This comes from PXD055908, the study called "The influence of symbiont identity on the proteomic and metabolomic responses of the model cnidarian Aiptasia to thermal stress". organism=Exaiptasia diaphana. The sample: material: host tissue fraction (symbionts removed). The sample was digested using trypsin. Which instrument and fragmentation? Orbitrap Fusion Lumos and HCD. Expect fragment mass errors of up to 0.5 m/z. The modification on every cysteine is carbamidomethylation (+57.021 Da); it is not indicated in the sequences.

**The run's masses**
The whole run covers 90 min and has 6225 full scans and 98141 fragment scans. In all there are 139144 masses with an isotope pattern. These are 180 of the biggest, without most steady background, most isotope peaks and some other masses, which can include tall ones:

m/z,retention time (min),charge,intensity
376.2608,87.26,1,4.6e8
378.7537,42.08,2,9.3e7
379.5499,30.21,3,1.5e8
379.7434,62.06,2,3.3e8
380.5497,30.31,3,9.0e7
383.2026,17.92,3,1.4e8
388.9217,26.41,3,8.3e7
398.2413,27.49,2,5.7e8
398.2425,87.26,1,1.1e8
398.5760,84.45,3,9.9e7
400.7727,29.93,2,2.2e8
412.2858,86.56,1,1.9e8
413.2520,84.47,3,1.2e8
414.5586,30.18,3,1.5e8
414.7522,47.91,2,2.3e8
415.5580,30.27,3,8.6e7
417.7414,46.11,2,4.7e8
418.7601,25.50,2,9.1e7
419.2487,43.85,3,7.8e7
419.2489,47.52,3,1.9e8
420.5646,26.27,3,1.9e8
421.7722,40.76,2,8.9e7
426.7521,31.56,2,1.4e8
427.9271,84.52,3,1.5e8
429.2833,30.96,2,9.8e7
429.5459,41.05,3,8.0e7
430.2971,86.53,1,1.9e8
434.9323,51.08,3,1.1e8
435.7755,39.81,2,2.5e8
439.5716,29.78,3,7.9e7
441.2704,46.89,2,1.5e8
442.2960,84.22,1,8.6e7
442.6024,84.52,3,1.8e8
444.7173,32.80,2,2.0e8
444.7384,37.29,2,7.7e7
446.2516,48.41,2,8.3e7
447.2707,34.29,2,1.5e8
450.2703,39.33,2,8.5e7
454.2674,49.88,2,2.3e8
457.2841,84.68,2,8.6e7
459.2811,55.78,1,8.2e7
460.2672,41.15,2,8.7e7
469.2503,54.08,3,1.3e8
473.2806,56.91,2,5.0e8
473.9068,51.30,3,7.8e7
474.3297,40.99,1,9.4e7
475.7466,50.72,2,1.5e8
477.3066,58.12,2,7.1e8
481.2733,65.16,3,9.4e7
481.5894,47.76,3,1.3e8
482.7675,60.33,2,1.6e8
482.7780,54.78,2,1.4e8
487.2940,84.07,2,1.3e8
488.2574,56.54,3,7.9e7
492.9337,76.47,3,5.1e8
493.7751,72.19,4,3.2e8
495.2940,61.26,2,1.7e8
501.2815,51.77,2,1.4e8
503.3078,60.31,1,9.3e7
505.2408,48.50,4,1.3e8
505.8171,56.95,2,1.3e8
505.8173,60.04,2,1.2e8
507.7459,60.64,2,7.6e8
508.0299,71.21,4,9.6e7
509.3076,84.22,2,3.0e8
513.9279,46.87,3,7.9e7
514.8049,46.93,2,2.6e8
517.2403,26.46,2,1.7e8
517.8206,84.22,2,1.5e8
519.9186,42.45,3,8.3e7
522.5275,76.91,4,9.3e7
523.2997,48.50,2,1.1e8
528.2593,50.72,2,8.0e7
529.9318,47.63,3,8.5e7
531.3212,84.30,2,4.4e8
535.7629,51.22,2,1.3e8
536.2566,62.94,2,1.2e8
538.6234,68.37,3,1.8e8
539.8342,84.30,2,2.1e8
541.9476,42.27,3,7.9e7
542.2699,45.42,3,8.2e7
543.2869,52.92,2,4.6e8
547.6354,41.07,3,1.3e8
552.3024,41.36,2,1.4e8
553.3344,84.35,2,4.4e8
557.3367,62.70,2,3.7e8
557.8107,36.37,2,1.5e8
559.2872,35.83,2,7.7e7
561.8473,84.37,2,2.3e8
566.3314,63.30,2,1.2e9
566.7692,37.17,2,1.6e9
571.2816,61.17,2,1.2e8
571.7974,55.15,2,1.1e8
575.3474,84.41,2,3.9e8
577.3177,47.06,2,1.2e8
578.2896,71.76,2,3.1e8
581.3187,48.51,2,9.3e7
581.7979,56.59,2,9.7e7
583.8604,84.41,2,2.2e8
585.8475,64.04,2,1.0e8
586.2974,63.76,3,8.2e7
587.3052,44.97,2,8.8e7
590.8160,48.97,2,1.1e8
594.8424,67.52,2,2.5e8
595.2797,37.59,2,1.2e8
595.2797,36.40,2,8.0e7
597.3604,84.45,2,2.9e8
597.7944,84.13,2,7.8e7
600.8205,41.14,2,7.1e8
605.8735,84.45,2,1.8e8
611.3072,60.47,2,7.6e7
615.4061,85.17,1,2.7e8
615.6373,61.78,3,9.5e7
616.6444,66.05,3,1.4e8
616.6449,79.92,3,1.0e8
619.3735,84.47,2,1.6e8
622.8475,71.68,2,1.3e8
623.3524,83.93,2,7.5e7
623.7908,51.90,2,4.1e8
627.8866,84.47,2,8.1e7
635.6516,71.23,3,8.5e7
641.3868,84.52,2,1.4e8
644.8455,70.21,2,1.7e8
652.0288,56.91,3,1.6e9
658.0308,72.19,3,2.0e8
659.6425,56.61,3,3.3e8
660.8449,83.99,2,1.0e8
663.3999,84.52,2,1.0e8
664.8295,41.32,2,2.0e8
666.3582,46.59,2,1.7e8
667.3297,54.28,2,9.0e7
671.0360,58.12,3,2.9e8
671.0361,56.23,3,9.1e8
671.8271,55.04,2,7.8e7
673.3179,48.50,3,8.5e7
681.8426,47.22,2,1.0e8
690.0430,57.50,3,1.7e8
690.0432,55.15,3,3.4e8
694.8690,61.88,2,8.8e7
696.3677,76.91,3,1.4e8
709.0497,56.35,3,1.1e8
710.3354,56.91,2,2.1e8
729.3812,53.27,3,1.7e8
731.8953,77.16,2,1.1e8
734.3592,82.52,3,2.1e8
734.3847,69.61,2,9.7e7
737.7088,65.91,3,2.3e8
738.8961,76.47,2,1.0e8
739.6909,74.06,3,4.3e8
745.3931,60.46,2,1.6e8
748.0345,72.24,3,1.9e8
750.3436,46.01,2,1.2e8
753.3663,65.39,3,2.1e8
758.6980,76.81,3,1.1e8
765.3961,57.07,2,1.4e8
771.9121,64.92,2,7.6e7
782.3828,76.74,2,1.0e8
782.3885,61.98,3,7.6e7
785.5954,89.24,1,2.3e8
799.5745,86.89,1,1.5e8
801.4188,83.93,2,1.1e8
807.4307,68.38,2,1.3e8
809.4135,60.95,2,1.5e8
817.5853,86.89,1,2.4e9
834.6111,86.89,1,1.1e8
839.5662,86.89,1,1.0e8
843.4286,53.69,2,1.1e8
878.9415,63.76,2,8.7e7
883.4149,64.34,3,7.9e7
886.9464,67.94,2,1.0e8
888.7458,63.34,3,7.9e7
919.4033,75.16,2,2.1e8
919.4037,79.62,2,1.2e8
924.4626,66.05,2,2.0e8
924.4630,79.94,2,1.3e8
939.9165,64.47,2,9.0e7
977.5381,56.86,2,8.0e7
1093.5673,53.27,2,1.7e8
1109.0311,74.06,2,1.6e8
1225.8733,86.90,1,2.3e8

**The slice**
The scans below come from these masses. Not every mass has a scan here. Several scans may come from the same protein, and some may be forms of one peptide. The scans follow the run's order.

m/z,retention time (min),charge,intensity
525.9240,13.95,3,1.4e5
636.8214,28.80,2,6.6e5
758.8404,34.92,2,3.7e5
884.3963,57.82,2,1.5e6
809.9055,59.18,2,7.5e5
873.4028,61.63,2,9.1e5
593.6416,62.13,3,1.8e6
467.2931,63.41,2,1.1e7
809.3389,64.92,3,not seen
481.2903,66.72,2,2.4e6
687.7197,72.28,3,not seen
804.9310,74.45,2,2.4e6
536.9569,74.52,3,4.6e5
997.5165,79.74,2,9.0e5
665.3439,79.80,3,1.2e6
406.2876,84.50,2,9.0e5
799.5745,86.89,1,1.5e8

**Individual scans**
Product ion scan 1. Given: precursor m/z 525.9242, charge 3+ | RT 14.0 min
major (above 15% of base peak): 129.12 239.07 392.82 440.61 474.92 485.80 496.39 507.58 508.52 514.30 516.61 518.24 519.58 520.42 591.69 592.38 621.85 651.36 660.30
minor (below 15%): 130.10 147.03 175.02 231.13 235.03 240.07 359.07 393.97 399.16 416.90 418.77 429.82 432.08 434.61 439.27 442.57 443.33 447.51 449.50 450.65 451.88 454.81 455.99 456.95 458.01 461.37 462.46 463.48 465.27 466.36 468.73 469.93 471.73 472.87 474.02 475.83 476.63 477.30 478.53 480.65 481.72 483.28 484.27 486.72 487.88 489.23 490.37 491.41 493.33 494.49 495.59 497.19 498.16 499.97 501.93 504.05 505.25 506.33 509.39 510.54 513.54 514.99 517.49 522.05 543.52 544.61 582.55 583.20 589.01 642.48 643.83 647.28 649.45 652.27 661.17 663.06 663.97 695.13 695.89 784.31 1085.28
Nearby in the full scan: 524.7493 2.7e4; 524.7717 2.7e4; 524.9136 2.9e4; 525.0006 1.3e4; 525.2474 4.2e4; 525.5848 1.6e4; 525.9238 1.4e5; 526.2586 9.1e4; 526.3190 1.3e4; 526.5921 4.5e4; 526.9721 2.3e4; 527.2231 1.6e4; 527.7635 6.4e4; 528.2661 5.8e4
Marked peaks: 591.69 y10^2, 129.12 b2^2, 660.30 y11^2, 518.24 y4, 485.80 y8^2, 239.07 b2-18, 440.61 y11^3, 392.82 y6^2, 647.28 y5, 491.41 b4, 543.52 y9^2, 175.02 y1, 784.31 y6, 450.65 y7^2, 465.27 b8^2, 399.16 y3-18
Peptide matches:
- QKHPDADHETIER: 99%
Protein: Calx-beta domain-containing protein (A0A913Y4U1)

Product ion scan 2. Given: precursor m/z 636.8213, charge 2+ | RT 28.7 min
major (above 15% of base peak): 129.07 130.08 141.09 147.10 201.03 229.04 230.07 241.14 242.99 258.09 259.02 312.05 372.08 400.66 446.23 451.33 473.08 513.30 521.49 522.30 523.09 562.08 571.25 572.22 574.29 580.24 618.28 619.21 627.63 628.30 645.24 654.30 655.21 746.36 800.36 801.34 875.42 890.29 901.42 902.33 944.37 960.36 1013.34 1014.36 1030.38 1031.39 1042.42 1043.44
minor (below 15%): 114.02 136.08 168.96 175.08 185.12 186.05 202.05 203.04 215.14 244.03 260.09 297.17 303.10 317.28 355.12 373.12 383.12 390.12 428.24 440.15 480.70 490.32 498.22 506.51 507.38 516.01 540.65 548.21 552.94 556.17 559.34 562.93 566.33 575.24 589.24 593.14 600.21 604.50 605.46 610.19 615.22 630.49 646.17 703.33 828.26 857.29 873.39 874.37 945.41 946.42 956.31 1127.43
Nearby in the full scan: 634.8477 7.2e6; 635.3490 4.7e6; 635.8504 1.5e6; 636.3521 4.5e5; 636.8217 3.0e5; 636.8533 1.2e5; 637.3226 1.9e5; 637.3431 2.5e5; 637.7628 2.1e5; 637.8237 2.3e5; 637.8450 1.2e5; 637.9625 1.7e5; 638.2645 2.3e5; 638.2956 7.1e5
Marked peaks: 800.36 y7, 129.07 y1-18, 147.10 y1, 242.99 b2, 801.34 y7 iso1, 901.42 y8, 627.63 p-18^2, 372.08 b3, 400.66 y7^2, 580.24 y10^2, 902.33 y8 iso1, 574.29 y5, 1013.34 b9, 1030.38 y9, 451.33 y8^2, 473.08 b4, 446.23 y4, 317.28 y3, 260.09 y2, 114.02 b1, 703.33 y6, 373.12 b3 iso1, 956.31 b8
Peptide matches:
- (ac)-AEETPEKEGIK: 99%
Protein: COMM domain-containing protein (A0A913Y364)

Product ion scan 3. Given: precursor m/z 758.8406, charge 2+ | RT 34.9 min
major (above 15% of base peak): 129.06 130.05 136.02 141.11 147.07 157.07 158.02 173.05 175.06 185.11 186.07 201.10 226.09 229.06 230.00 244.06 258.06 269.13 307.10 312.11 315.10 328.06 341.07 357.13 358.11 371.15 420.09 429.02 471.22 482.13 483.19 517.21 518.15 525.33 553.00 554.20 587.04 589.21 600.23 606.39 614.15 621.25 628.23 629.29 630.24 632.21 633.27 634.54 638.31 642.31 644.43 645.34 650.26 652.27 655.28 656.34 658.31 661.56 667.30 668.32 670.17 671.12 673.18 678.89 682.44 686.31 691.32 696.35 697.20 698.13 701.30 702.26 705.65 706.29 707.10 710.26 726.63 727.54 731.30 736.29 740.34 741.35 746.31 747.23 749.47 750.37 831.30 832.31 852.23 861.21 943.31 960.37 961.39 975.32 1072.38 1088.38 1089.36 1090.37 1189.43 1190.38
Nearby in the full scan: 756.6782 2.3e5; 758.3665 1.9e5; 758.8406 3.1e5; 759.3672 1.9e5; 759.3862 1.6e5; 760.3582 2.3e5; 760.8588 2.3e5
Marked peaks: 517.21 y4, 129.06 y1-18, 749.47 p-18^2, 1089.36 y9, 147.07 y1, 307.10 y2, 702.26 y13^2, 518.15 y4 iso1, 975.32 y8, 157.07 a2, 185.11 b2, 638.31 b7-18, 1072.38 y9-17, 656.34 b7, 632.21 y5, 746.31 y6, 420.09 y3, 1090.37 y9 iso1, 357.13 b4, 861.21 y7
Peptide matches:
- IADGANNDNDPLCK: 99%
Protein: N-acetyl-D-glucosamine kinase (A0A913Y0E0)

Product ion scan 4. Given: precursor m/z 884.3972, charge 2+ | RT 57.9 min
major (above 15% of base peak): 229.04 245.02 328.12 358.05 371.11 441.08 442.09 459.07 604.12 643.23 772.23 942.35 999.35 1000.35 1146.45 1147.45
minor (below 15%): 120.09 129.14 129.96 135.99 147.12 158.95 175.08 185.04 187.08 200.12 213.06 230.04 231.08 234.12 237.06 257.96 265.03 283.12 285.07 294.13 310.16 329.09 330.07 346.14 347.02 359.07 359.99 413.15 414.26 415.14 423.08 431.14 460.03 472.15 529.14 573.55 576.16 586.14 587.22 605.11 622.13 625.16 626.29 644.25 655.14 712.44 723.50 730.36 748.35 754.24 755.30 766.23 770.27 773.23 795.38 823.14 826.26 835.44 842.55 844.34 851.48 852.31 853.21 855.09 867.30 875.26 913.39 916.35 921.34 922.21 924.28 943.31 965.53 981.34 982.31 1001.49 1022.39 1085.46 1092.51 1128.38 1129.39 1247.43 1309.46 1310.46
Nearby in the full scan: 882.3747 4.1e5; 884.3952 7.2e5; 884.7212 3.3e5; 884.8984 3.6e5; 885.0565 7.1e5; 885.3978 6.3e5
Marked peaks: 999.35 y11, 441.08 b4-18, 1146.45 y12, 1000.35 y11 iso1, 604.12 b5-18, 459.07 b4, 358.05 b3, 1147.45 y12 iso1, 942.35 y10, 643.23 y7, 772.23 y8, 229.04 b2, 442.09 b4-18 iso1, 371.11 y3, 943.31 y10 iso1, 1309.46 y13, 605.11 b5-18 iso1, 586.14 y6, 981.34 y11-18, 135.99 immonium Y, 1310.46 y13 iso1, 529.14 y5, 147.12 y1, 875.26 p-18^2, 1128.38 y12-18, 773.23 y8 iso1, 431.14 a4, 460.03 b4 iso1, 754.24 y8-18, 644.25 y7 iso1, 120.09 immonium F, 867.30 y9-18, 359.07 b3 iso1, 234.12 y2, 622.13 b5, 770.27 y15^2, 625.16 y7-18, 472.15 y4, 924.28 y10-18, 587.22 y6 iso1, 826.26 b7
Peptide matches:
- (ac)-ADETYFGGIEGGGTHSK: 99%
Protein: N-acetyl-D-glucosamine kinase (A0A913Y0E0)

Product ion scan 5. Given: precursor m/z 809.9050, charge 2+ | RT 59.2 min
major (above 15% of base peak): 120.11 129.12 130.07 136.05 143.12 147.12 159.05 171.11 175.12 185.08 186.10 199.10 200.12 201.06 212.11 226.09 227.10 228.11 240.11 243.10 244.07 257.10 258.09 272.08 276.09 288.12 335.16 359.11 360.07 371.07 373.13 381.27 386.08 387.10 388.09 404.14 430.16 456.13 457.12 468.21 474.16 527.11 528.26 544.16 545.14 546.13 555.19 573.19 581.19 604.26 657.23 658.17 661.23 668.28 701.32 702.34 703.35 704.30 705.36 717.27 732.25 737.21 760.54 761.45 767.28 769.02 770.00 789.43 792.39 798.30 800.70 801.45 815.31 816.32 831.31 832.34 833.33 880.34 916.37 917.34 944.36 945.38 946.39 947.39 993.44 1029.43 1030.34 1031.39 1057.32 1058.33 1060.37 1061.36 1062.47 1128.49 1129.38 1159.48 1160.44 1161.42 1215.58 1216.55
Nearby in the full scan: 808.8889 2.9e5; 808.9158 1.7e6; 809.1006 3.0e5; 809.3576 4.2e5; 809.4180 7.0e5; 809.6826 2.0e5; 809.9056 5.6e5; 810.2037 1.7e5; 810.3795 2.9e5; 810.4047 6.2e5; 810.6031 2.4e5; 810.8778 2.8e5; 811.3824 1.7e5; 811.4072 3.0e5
Marked peaks: 1029.43 y9, 1030.34 y9 iso1, 701.32 y6, 916.37 y8, 387.10 b3-17, 917.34 y8 iso1, 815.31 y7, 800.70 p-18^2, 1215.58 y11, 272.08 y2, 240.11 b2-17, 604.26 y5, 120.11 immonium F, 474.16 b4-17, 175.12 y1, 386.08 b3-18 or y3, 404.14 b3, 257.10 b2, 573.19 b5-17, 1128.49 y10, 798.30 y7-17, 1216.55 y11 iso1, 388.09 b3-17 iso1
Peptide matches:
- QQM(ox)SVLTNPFANPR: 99%
Protein: Stress-induced-phosphoprotein 1 (A0A913XTA7)

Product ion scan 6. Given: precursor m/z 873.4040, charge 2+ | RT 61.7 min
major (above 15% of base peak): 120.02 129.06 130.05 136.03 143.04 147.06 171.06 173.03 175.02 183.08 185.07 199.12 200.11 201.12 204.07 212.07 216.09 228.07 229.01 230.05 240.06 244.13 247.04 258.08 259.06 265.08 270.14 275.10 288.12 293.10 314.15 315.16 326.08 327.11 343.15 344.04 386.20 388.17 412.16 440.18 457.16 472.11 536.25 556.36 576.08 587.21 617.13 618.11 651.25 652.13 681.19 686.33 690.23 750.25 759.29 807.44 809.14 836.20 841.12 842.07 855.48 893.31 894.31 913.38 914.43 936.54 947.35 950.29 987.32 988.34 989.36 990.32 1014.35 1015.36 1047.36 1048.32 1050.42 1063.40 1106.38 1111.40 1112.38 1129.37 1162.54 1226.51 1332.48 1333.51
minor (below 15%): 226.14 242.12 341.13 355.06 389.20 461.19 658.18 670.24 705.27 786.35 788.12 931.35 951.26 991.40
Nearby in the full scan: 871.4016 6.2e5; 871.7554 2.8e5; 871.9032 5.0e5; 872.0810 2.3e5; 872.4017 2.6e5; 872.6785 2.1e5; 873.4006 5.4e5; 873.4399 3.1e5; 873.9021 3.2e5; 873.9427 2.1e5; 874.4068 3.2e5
Marked peaks: 1111.40 y9, 258.08 y2-18, 265.08 a2, 129.06 y1-18, 293.10 b2, 136.03 immonium Y, 1112.38 y9 iso1, 651.25 y5, 750.25 y6, 1014.35 y8, 913.38 y7, 556.36 y9^2, 147.06 y1, 536.25 y4, 617.13 b5-18, 388.17 b3-18, 275.10 b2-18, 457.16 y7^2, 914.43 y7 iso1, 1015.36 y8 iso1, 1226.51 y10, 389.20 y3
Peptide matches:
- EYLNDPTYVDM(ox)IEK: 99%
Protein: Stress-induced-phosphoprotein 1 (A0A913XTA7)

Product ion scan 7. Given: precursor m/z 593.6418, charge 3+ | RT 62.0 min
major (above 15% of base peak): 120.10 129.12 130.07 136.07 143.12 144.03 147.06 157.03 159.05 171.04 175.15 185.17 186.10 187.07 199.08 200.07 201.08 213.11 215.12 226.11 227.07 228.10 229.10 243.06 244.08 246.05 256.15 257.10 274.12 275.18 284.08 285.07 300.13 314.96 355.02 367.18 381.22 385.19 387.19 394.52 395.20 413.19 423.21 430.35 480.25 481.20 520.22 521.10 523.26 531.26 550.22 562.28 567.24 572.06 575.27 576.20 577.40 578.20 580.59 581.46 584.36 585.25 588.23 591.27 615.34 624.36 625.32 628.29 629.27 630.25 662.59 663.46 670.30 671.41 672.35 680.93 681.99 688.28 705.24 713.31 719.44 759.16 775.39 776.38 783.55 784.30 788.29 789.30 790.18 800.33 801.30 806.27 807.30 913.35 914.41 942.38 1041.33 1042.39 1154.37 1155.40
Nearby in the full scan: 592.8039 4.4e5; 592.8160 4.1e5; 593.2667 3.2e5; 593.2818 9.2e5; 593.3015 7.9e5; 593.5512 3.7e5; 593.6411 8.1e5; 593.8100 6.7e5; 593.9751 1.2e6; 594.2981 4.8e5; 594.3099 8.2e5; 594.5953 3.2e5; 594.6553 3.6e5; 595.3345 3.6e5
Marked peaks: 185.17 a2, 129.12 y1-18, 1154.37 y9, 1041.33 y8, 136.07 immonium Y, 1042.39 y8 iso1, 213.11 b2, 1155.40 y9 iso1, 719.44 y12^2, 567.24 y4, 688.28 b12^2, 387.19 y3-17, 147.06 y1
Peptide matches:
- VIEIGIIDDEDYEKK: 99%
Protein: Calx-beta domain-containing protein (A0A913Y4U1)

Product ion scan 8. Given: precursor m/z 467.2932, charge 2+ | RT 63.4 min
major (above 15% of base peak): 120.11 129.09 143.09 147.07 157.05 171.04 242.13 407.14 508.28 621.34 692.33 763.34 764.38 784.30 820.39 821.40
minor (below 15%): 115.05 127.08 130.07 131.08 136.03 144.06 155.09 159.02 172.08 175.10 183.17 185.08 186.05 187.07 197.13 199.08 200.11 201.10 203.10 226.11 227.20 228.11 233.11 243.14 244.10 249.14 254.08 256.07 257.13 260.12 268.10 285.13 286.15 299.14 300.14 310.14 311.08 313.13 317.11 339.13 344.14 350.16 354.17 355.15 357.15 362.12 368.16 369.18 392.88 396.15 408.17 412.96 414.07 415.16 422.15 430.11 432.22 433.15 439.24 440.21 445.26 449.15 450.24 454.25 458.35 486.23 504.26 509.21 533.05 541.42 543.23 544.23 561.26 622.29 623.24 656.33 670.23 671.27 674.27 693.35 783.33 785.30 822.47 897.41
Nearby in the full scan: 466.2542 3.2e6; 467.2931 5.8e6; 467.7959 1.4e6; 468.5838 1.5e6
Marked peaks: 820.39 y8, 171.04 b2, 821.40 y8 iso1, 763.34 y7, 692.33 y6, 508.28 y4, 621.34 y5, 143.09 a2, 120.11 immonium F, 242.13 b3, 147.07 y1, 129.09 y1-18, 407.14 y3, 764.38 y7 iso1, 693.35 y6 iso1, 260.12 y2, 622.29 y5 iso1, 674.27 b7, 285.13 a4, 313.13 b4, 656.33 b7-18
Peptide matches:
- LGAALTFLK: 99%
Protein: Stress-induced-phosphoprotein 1 (A0A913XTA7)

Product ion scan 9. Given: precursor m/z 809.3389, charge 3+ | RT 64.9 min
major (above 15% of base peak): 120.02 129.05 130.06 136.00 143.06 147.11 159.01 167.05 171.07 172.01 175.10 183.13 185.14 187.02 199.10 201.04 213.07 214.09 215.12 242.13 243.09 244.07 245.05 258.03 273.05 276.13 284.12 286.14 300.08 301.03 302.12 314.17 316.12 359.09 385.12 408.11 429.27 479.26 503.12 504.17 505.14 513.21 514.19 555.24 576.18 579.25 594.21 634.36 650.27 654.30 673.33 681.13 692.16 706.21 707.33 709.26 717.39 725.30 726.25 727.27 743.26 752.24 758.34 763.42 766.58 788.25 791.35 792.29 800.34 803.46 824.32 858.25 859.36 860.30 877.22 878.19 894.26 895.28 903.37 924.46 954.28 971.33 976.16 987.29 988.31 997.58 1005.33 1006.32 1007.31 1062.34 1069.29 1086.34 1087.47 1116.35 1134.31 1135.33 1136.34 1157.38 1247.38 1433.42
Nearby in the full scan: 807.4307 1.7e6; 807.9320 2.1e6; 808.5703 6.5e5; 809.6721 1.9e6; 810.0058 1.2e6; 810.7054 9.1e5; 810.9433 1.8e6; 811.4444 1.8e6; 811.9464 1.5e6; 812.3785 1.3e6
Marked peaks: 1005.33 y8, 1006.32 y8 iso1, 120.02 immonium F, 1134.31 y9, 136.00 immonium Y, 858.25 y7, 129.05 y1-18, 1135.33 y9 iso1, 859.36 y7 iso1, 743.26 y6, 717.39 y12^2, 894.26 b9, 172.01 b3, 284.12 y2, 988.31 y8-17, 147.11 y1, 385.12 y3, 1247.38 y10, 514.19 y4, 579.25 b6, 301.03 b4, 1433.42 y12, 803.46 p-18^3, 503.12 y8^2, 987.29 y8-18, 273.05 a4, 1116.35 y9-18, 924.46 y16^2
Peptide matches:
- GGGEDYEDAVGELEFDNDETHK: 99%
Protein: Calx-beta domain-containing protein (A0A913Y4U1)

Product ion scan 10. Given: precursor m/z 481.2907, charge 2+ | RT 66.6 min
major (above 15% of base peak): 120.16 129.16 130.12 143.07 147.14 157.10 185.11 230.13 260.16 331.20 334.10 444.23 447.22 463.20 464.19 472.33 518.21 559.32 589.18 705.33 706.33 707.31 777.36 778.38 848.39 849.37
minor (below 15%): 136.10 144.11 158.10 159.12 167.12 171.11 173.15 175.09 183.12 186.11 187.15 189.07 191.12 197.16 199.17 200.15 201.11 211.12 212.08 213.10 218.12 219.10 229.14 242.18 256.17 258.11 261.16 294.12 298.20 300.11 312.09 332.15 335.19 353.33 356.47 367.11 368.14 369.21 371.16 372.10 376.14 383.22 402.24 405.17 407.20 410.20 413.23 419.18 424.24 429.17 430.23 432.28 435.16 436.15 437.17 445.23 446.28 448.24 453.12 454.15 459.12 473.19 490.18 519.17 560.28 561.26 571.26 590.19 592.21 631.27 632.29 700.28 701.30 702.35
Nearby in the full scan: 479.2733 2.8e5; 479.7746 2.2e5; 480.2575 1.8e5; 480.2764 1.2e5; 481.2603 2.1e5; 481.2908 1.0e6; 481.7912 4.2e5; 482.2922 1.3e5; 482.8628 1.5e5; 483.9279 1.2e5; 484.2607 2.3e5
Marked peaks: 777.36 y7, 157.10 a2, 185.11 b2, 848.39 y8, 778.38 y7 iso1, 849.37 y8 iso1, 706.33 y6, 129.16 y1-18, 120.16 immonium F, 518.21 b5, 147.14 y1, 559.32 y5, 260.16 y2, 444.23 y4, 331.20 y3, 472.33 p-18^2, 707.31 y6 iso1, 256.17 b3, 631.27 b6, 242.18 y2-18, 519.17 b5 iso1, 167.12 b2-18, 702.35 b7
Peptide matches:
- LAAFDLALK: 99%
Protein: Stress-induced-phosphoprotein 1 (A0A913XTA7)

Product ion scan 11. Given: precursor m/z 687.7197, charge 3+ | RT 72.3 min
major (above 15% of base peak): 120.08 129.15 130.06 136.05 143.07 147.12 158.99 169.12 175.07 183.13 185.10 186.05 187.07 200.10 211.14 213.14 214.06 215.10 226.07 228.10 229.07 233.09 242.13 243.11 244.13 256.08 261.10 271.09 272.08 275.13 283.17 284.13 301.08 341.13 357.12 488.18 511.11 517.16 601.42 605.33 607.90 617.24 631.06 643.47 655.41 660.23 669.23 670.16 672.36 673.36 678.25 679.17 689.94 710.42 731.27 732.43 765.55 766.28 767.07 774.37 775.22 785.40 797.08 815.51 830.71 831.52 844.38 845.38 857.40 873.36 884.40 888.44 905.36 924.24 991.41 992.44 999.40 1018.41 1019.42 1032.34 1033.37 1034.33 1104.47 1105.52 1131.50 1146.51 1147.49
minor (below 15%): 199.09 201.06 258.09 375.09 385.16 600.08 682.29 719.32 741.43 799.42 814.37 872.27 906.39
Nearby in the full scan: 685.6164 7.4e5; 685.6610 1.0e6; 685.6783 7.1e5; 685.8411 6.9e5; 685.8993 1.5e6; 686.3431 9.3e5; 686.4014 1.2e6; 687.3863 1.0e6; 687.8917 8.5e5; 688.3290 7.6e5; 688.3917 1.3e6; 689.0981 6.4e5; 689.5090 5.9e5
Marked peaks: 129.15 y1-18, 672.36 y6, 120.08 immonium F, 214.06 b3, 774.37 y14^2, 283.17 b4-18, 785.40 y7, 924.24 y17^2, 710.42 y13^2, 147.12 y1, 301.08 b4, 673.36 y6 iso1, 275.13 y2, 884.40 y8 or b18-18^2, 799.42 b9
Peptide matches:
- GGVSVIQTGDFDVIGVQIKK with an M+1 precursor: 99%
Protein: Calx-beta domain-containing protein (A0A913Y4U1)

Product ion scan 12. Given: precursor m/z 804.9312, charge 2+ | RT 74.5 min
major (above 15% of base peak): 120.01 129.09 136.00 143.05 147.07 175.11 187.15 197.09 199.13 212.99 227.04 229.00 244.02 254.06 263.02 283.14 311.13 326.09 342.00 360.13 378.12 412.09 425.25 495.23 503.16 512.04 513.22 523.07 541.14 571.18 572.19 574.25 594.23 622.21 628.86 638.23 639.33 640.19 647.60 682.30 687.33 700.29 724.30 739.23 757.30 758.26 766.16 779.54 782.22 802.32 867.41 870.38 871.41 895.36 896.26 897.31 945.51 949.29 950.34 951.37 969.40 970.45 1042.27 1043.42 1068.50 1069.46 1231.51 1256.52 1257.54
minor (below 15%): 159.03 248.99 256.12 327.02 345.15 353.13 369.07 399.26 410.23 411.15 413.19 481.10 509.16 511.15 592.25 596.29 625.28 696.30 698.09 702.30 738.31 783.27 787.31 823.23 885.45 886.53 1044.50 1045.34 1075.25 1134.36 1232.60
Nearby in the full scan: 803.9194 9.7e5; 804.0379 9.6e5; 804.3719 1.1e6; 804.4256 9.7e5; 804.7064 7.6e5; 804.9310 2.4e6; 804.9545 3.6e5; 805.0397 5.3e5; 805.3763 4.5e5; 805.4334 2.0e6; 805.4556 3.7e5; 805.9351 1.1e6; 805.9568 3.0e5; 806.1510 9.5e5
Marked peaks: 969.40 y9, 757.30 y7, 571.18 y5, 870.38 y8, 120.01 immonium F, 136.00 immonium Y, 360.13 b3-18, 1068.50 y10, 129.09 y1-18, 970.45 y9 iso1, 378.12 b3, 758.26 y7 iso1, 1069.46 y10 iso1, 871.41 y8 iso1, 523.07 b4-18, 212.99 b2-18, 622.21 b5-18, 572.19 y5 iso1, 147.07 y1, 513.22 a4, 541.14 b4, 640.19 b5, 682.30 y6-18, 1231.51 y11, 700.29 y6, 739.23 b6, 345.15 y3, 1232.60 y11 iso1
Peptide matches:
- ETFYVVLGEPEVVK: 99%
Protein: Calx-beta domain-containing protein (A0A913Y4U1)

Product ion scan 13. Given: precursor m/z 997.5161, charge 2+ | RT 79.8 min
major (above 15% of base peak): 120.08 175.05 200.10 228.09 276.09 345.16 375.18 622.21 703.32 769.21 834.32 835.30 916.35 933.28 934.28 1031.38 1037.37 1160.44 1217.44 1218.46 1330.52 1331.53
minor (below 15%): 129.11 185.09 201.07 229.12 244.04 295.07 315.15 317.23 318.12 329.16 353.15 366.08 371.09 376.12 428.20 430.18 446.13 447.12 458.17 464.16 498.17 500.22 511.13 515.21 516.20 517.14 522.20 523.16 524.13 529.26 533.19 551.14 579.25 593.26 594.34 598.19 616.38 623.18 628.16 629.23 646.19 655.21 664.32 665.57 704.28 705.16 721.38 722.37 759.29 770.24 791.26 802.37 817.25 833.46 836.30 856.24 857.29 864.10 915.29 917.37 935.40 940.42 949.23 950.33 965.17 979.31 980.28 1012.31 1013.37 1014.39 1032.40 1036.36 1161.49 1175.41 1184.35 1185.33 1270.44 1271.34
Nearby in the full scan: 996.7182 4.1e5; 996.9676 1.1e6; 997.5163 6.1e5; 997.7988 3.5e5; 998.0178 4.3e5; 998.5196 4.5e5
Marked peaks: 1217.44 y12, 1218.46 y12 iso1, 834.32 b8, 1330.52 y13, 120.08 immonium F, 916.35 y9, 1031.38 y10, 1331.53 y13 iso1, 703.32 y7, 1160.44 y11, 175.05 y1, 345.16 y3, 533.19 b5-18, 318.12 b3-18, 917.37 y9 iso1, 523.16 a5, 1013.37 y10-18, 616.38 y6, 551.14 b5, 458.17 y4, 511.13 y5-18, 1032.40 y10 iso1, 646.19 b6-18, 1161.49 y11 iso1, 464.16 b4, 704.28 y7 iso1, 759.29 b7-18, 817.25 b8-17, 529.26 y5, 802.37 y8, 1175.41 b11-17, 447.12 b4-17, 664.32 b6, 722.37 y14^2, 446.13 b4-18, 598.19 y6-18
Peptide matches:
- STFQSILGEDNVSSALAVR: 99%
Protein: Probable D-lactate dehydrogenase, mitochondrial (A0A913WVI1)

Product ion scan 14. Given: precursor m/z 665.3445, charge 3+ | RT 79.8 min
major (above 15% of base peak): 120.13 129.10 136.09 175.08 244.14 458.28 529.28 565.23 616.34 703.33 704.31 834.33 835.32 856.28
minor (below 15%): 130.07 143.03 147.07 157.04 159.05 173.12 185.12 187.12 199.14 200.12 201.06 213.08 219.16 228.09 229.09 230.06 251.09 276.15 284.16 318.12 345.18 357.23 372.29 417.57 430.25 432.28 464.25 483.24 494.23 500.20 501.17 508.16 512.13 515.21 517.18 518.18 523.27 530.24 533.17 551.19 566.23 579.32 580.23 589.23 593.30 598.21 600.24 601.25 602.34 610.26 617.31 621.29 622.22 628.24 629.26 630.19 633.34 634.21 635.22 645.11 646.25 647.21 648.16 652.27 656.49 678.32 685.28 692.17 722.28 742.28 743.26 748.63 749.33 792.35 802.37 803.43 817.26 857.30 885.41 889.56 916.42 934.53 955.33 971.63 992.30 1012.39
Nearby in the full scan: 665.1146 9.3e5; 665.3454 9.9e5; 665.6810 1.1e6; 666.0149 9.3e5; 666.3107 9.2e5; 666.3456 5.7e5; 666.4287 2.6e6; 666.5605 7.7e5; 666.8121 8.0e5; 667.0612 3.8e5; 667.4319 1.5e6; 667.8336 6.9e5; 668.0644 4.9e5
The same neutral mass as scan 13, at another charge and at about the same time. Recurring here: that scan's y3, y4, y5, y6, y7, y8, y9 and y14^2.
Marked peaks: 703.33 y7, 120.13 immonium F, 704.31 y7 iso1, 616.34 y6, 834.33 b8, 529.28 y5, 458.28 y4, 835.32 b8 iso1, 175.08 y1, 345.18 y3, 647.21 b6-17, 646.25 b6-18 or b12^2, 617.31 y6 iso1, 802.37 y8, 551.19 b5, 722.28 y14^2, 803.43 y8 iso1, 533.17 b5-18, 157.04 y1-18, 464.25 b4, 318.12 b3-18, 916.42 y9, 600.24 y12-18^2
Peptide matches:
- STFQSILGEDNVSSALAVR: 99%
Protein: Probable D-lactate dehydrogenase, mitochondrial (A0A913WVI1)

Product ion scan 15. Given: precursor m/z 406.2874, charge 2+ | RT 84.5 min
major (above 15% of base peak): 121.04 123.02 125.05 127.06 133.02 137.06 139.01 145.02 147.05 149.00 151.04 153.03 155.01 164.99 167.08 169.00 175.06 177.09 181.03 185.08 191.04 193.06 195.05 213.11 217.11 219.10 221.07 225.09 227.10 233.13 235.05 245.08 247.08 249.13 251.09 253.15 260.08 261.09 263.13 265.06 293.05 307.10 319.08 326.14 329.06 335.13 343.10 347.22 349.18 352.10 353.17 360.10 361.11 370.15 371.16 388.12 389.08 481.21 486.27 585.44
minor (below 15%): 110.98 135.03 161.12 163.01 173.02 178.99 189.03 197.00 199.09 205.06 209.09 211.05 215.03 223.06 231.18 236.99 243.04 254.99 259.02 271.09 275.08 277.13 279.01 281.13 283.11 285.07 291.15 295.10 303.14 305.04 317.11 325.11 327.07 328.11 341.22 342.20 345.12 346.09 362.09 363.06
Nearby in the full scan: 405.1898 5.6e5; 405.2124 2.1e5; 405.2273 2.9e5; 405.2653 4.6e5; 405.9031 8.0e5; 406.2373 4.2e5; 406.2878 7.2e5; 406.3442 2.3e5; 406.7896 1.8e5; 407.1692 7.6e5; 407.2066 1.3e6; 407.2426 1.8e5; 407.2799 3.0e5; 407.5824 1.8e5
Marked peaks: 326.14 b3, 486.27 y4, 227.10 b2, 260.08 y2, 147.05 y1, 585.44 y5, 209.09 b2-18, 199.09 a2
Peptide matches:
- (ac)-ALVLLLK: 80%
Protein: C2 domain-containing protein (A0A913XBU8), if the peptide is right

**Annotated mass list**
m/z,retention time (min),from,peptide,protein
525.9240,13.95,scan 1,QKHPDADHETIER,Calx-beta domain-containing protein (A0A913Y4U1)
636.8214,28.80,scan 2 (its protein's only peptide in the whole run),(ac)-AEETPEKEGIK,COMM domain-containing protein (A0A913Y364) (rests on one peptide)
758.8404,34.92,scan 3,IADGANNDNDPLCK,N-acetyl-D-glucosamine kinase (A0A913Y0E0)
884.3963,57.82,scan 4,(ac)-ADETYFGGIEGGGTHSK,N-acetyl-D-glucosamine kinase (A0A913Y0E0)
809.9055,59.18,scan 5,QQM(ox)SVLTNPFANPR,Stress-induced-phosphoprotein 1 (A0A913XTA7)
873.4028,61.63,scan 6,EYLNDPTYVDM(ox)IEK,Stress-induced-phosphoprotein 1 (A0A913XTA7)
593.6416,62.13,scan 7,VIEIGIIDDEDYEKK,Calx-beta domain-containing protein (A0A913Y4U1)
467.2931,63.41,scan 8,LGAALTFLK,Stress-induced-phosphoprotein 1 (A0A913XTA7)
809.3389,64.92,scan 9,GGGEDYEDAVGELEFDNDETHK,Calx-beta domain-containing protein (A0A913Y4U1)
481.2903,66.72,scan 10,LAAFDLALK,Stress-induced-phosphoprotein 1 (A0A913XTA7)
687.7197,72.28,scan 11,GGVSVIQTGDFDVIGVQIKK with an M+1 precursor,Calx-beta domain-containing protein (A0A913Y4U1)
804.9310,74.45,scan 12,ETFYVVLGEPEVVK,Calx-beta domain-containing protein (A0A913Y4U1)
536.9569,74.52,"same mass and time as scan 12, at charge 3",ETFYVVLGEPEVVK,Calx-beta domain-containing protein (A0A913Y4U1)
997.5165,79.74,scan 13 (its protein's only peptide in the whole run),STFQSILGEDNVSSALAVR,"Probable D-lactate dehydrogenase, mitochondrial (A0A913WVI1) (rests on one peptide)"
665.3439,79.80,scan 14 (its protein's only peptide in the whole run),STFQSILGEDNVSSALAVR,"Probable D-lactate dehydrogenase, mitochondrial (A0A913WVI1) (rests on one peptide)"
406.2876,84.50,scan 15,(ac)-ALVLLLK (uncertain),"C2 domain-containing protein (A0A913XBU8), if the peptide is right"
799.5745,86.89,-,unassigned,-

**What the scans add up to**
- Scans 1, 7, 9, 11 and 12: 5 peptides of Calx-beta domain-containing protein (A0A913Y4U1). These scans cover residues 256-275, 327-339 and 577-627 of its 920 residues.
- Scans 3 and 4: 2 peptides of N-acetyl-D-glucosamine kinase (A0A913Y0E0). These scans cover residues 2-18 and 222-235 of its 341 residues.
- Scans 5, 6, 8 and 10: 4 peptides of Stress-induced-phosphoprotein 1 (A0A913XTA7). These scans cover residues 80-88, 119-132, 145-158 and 415-423 of its 550 residues.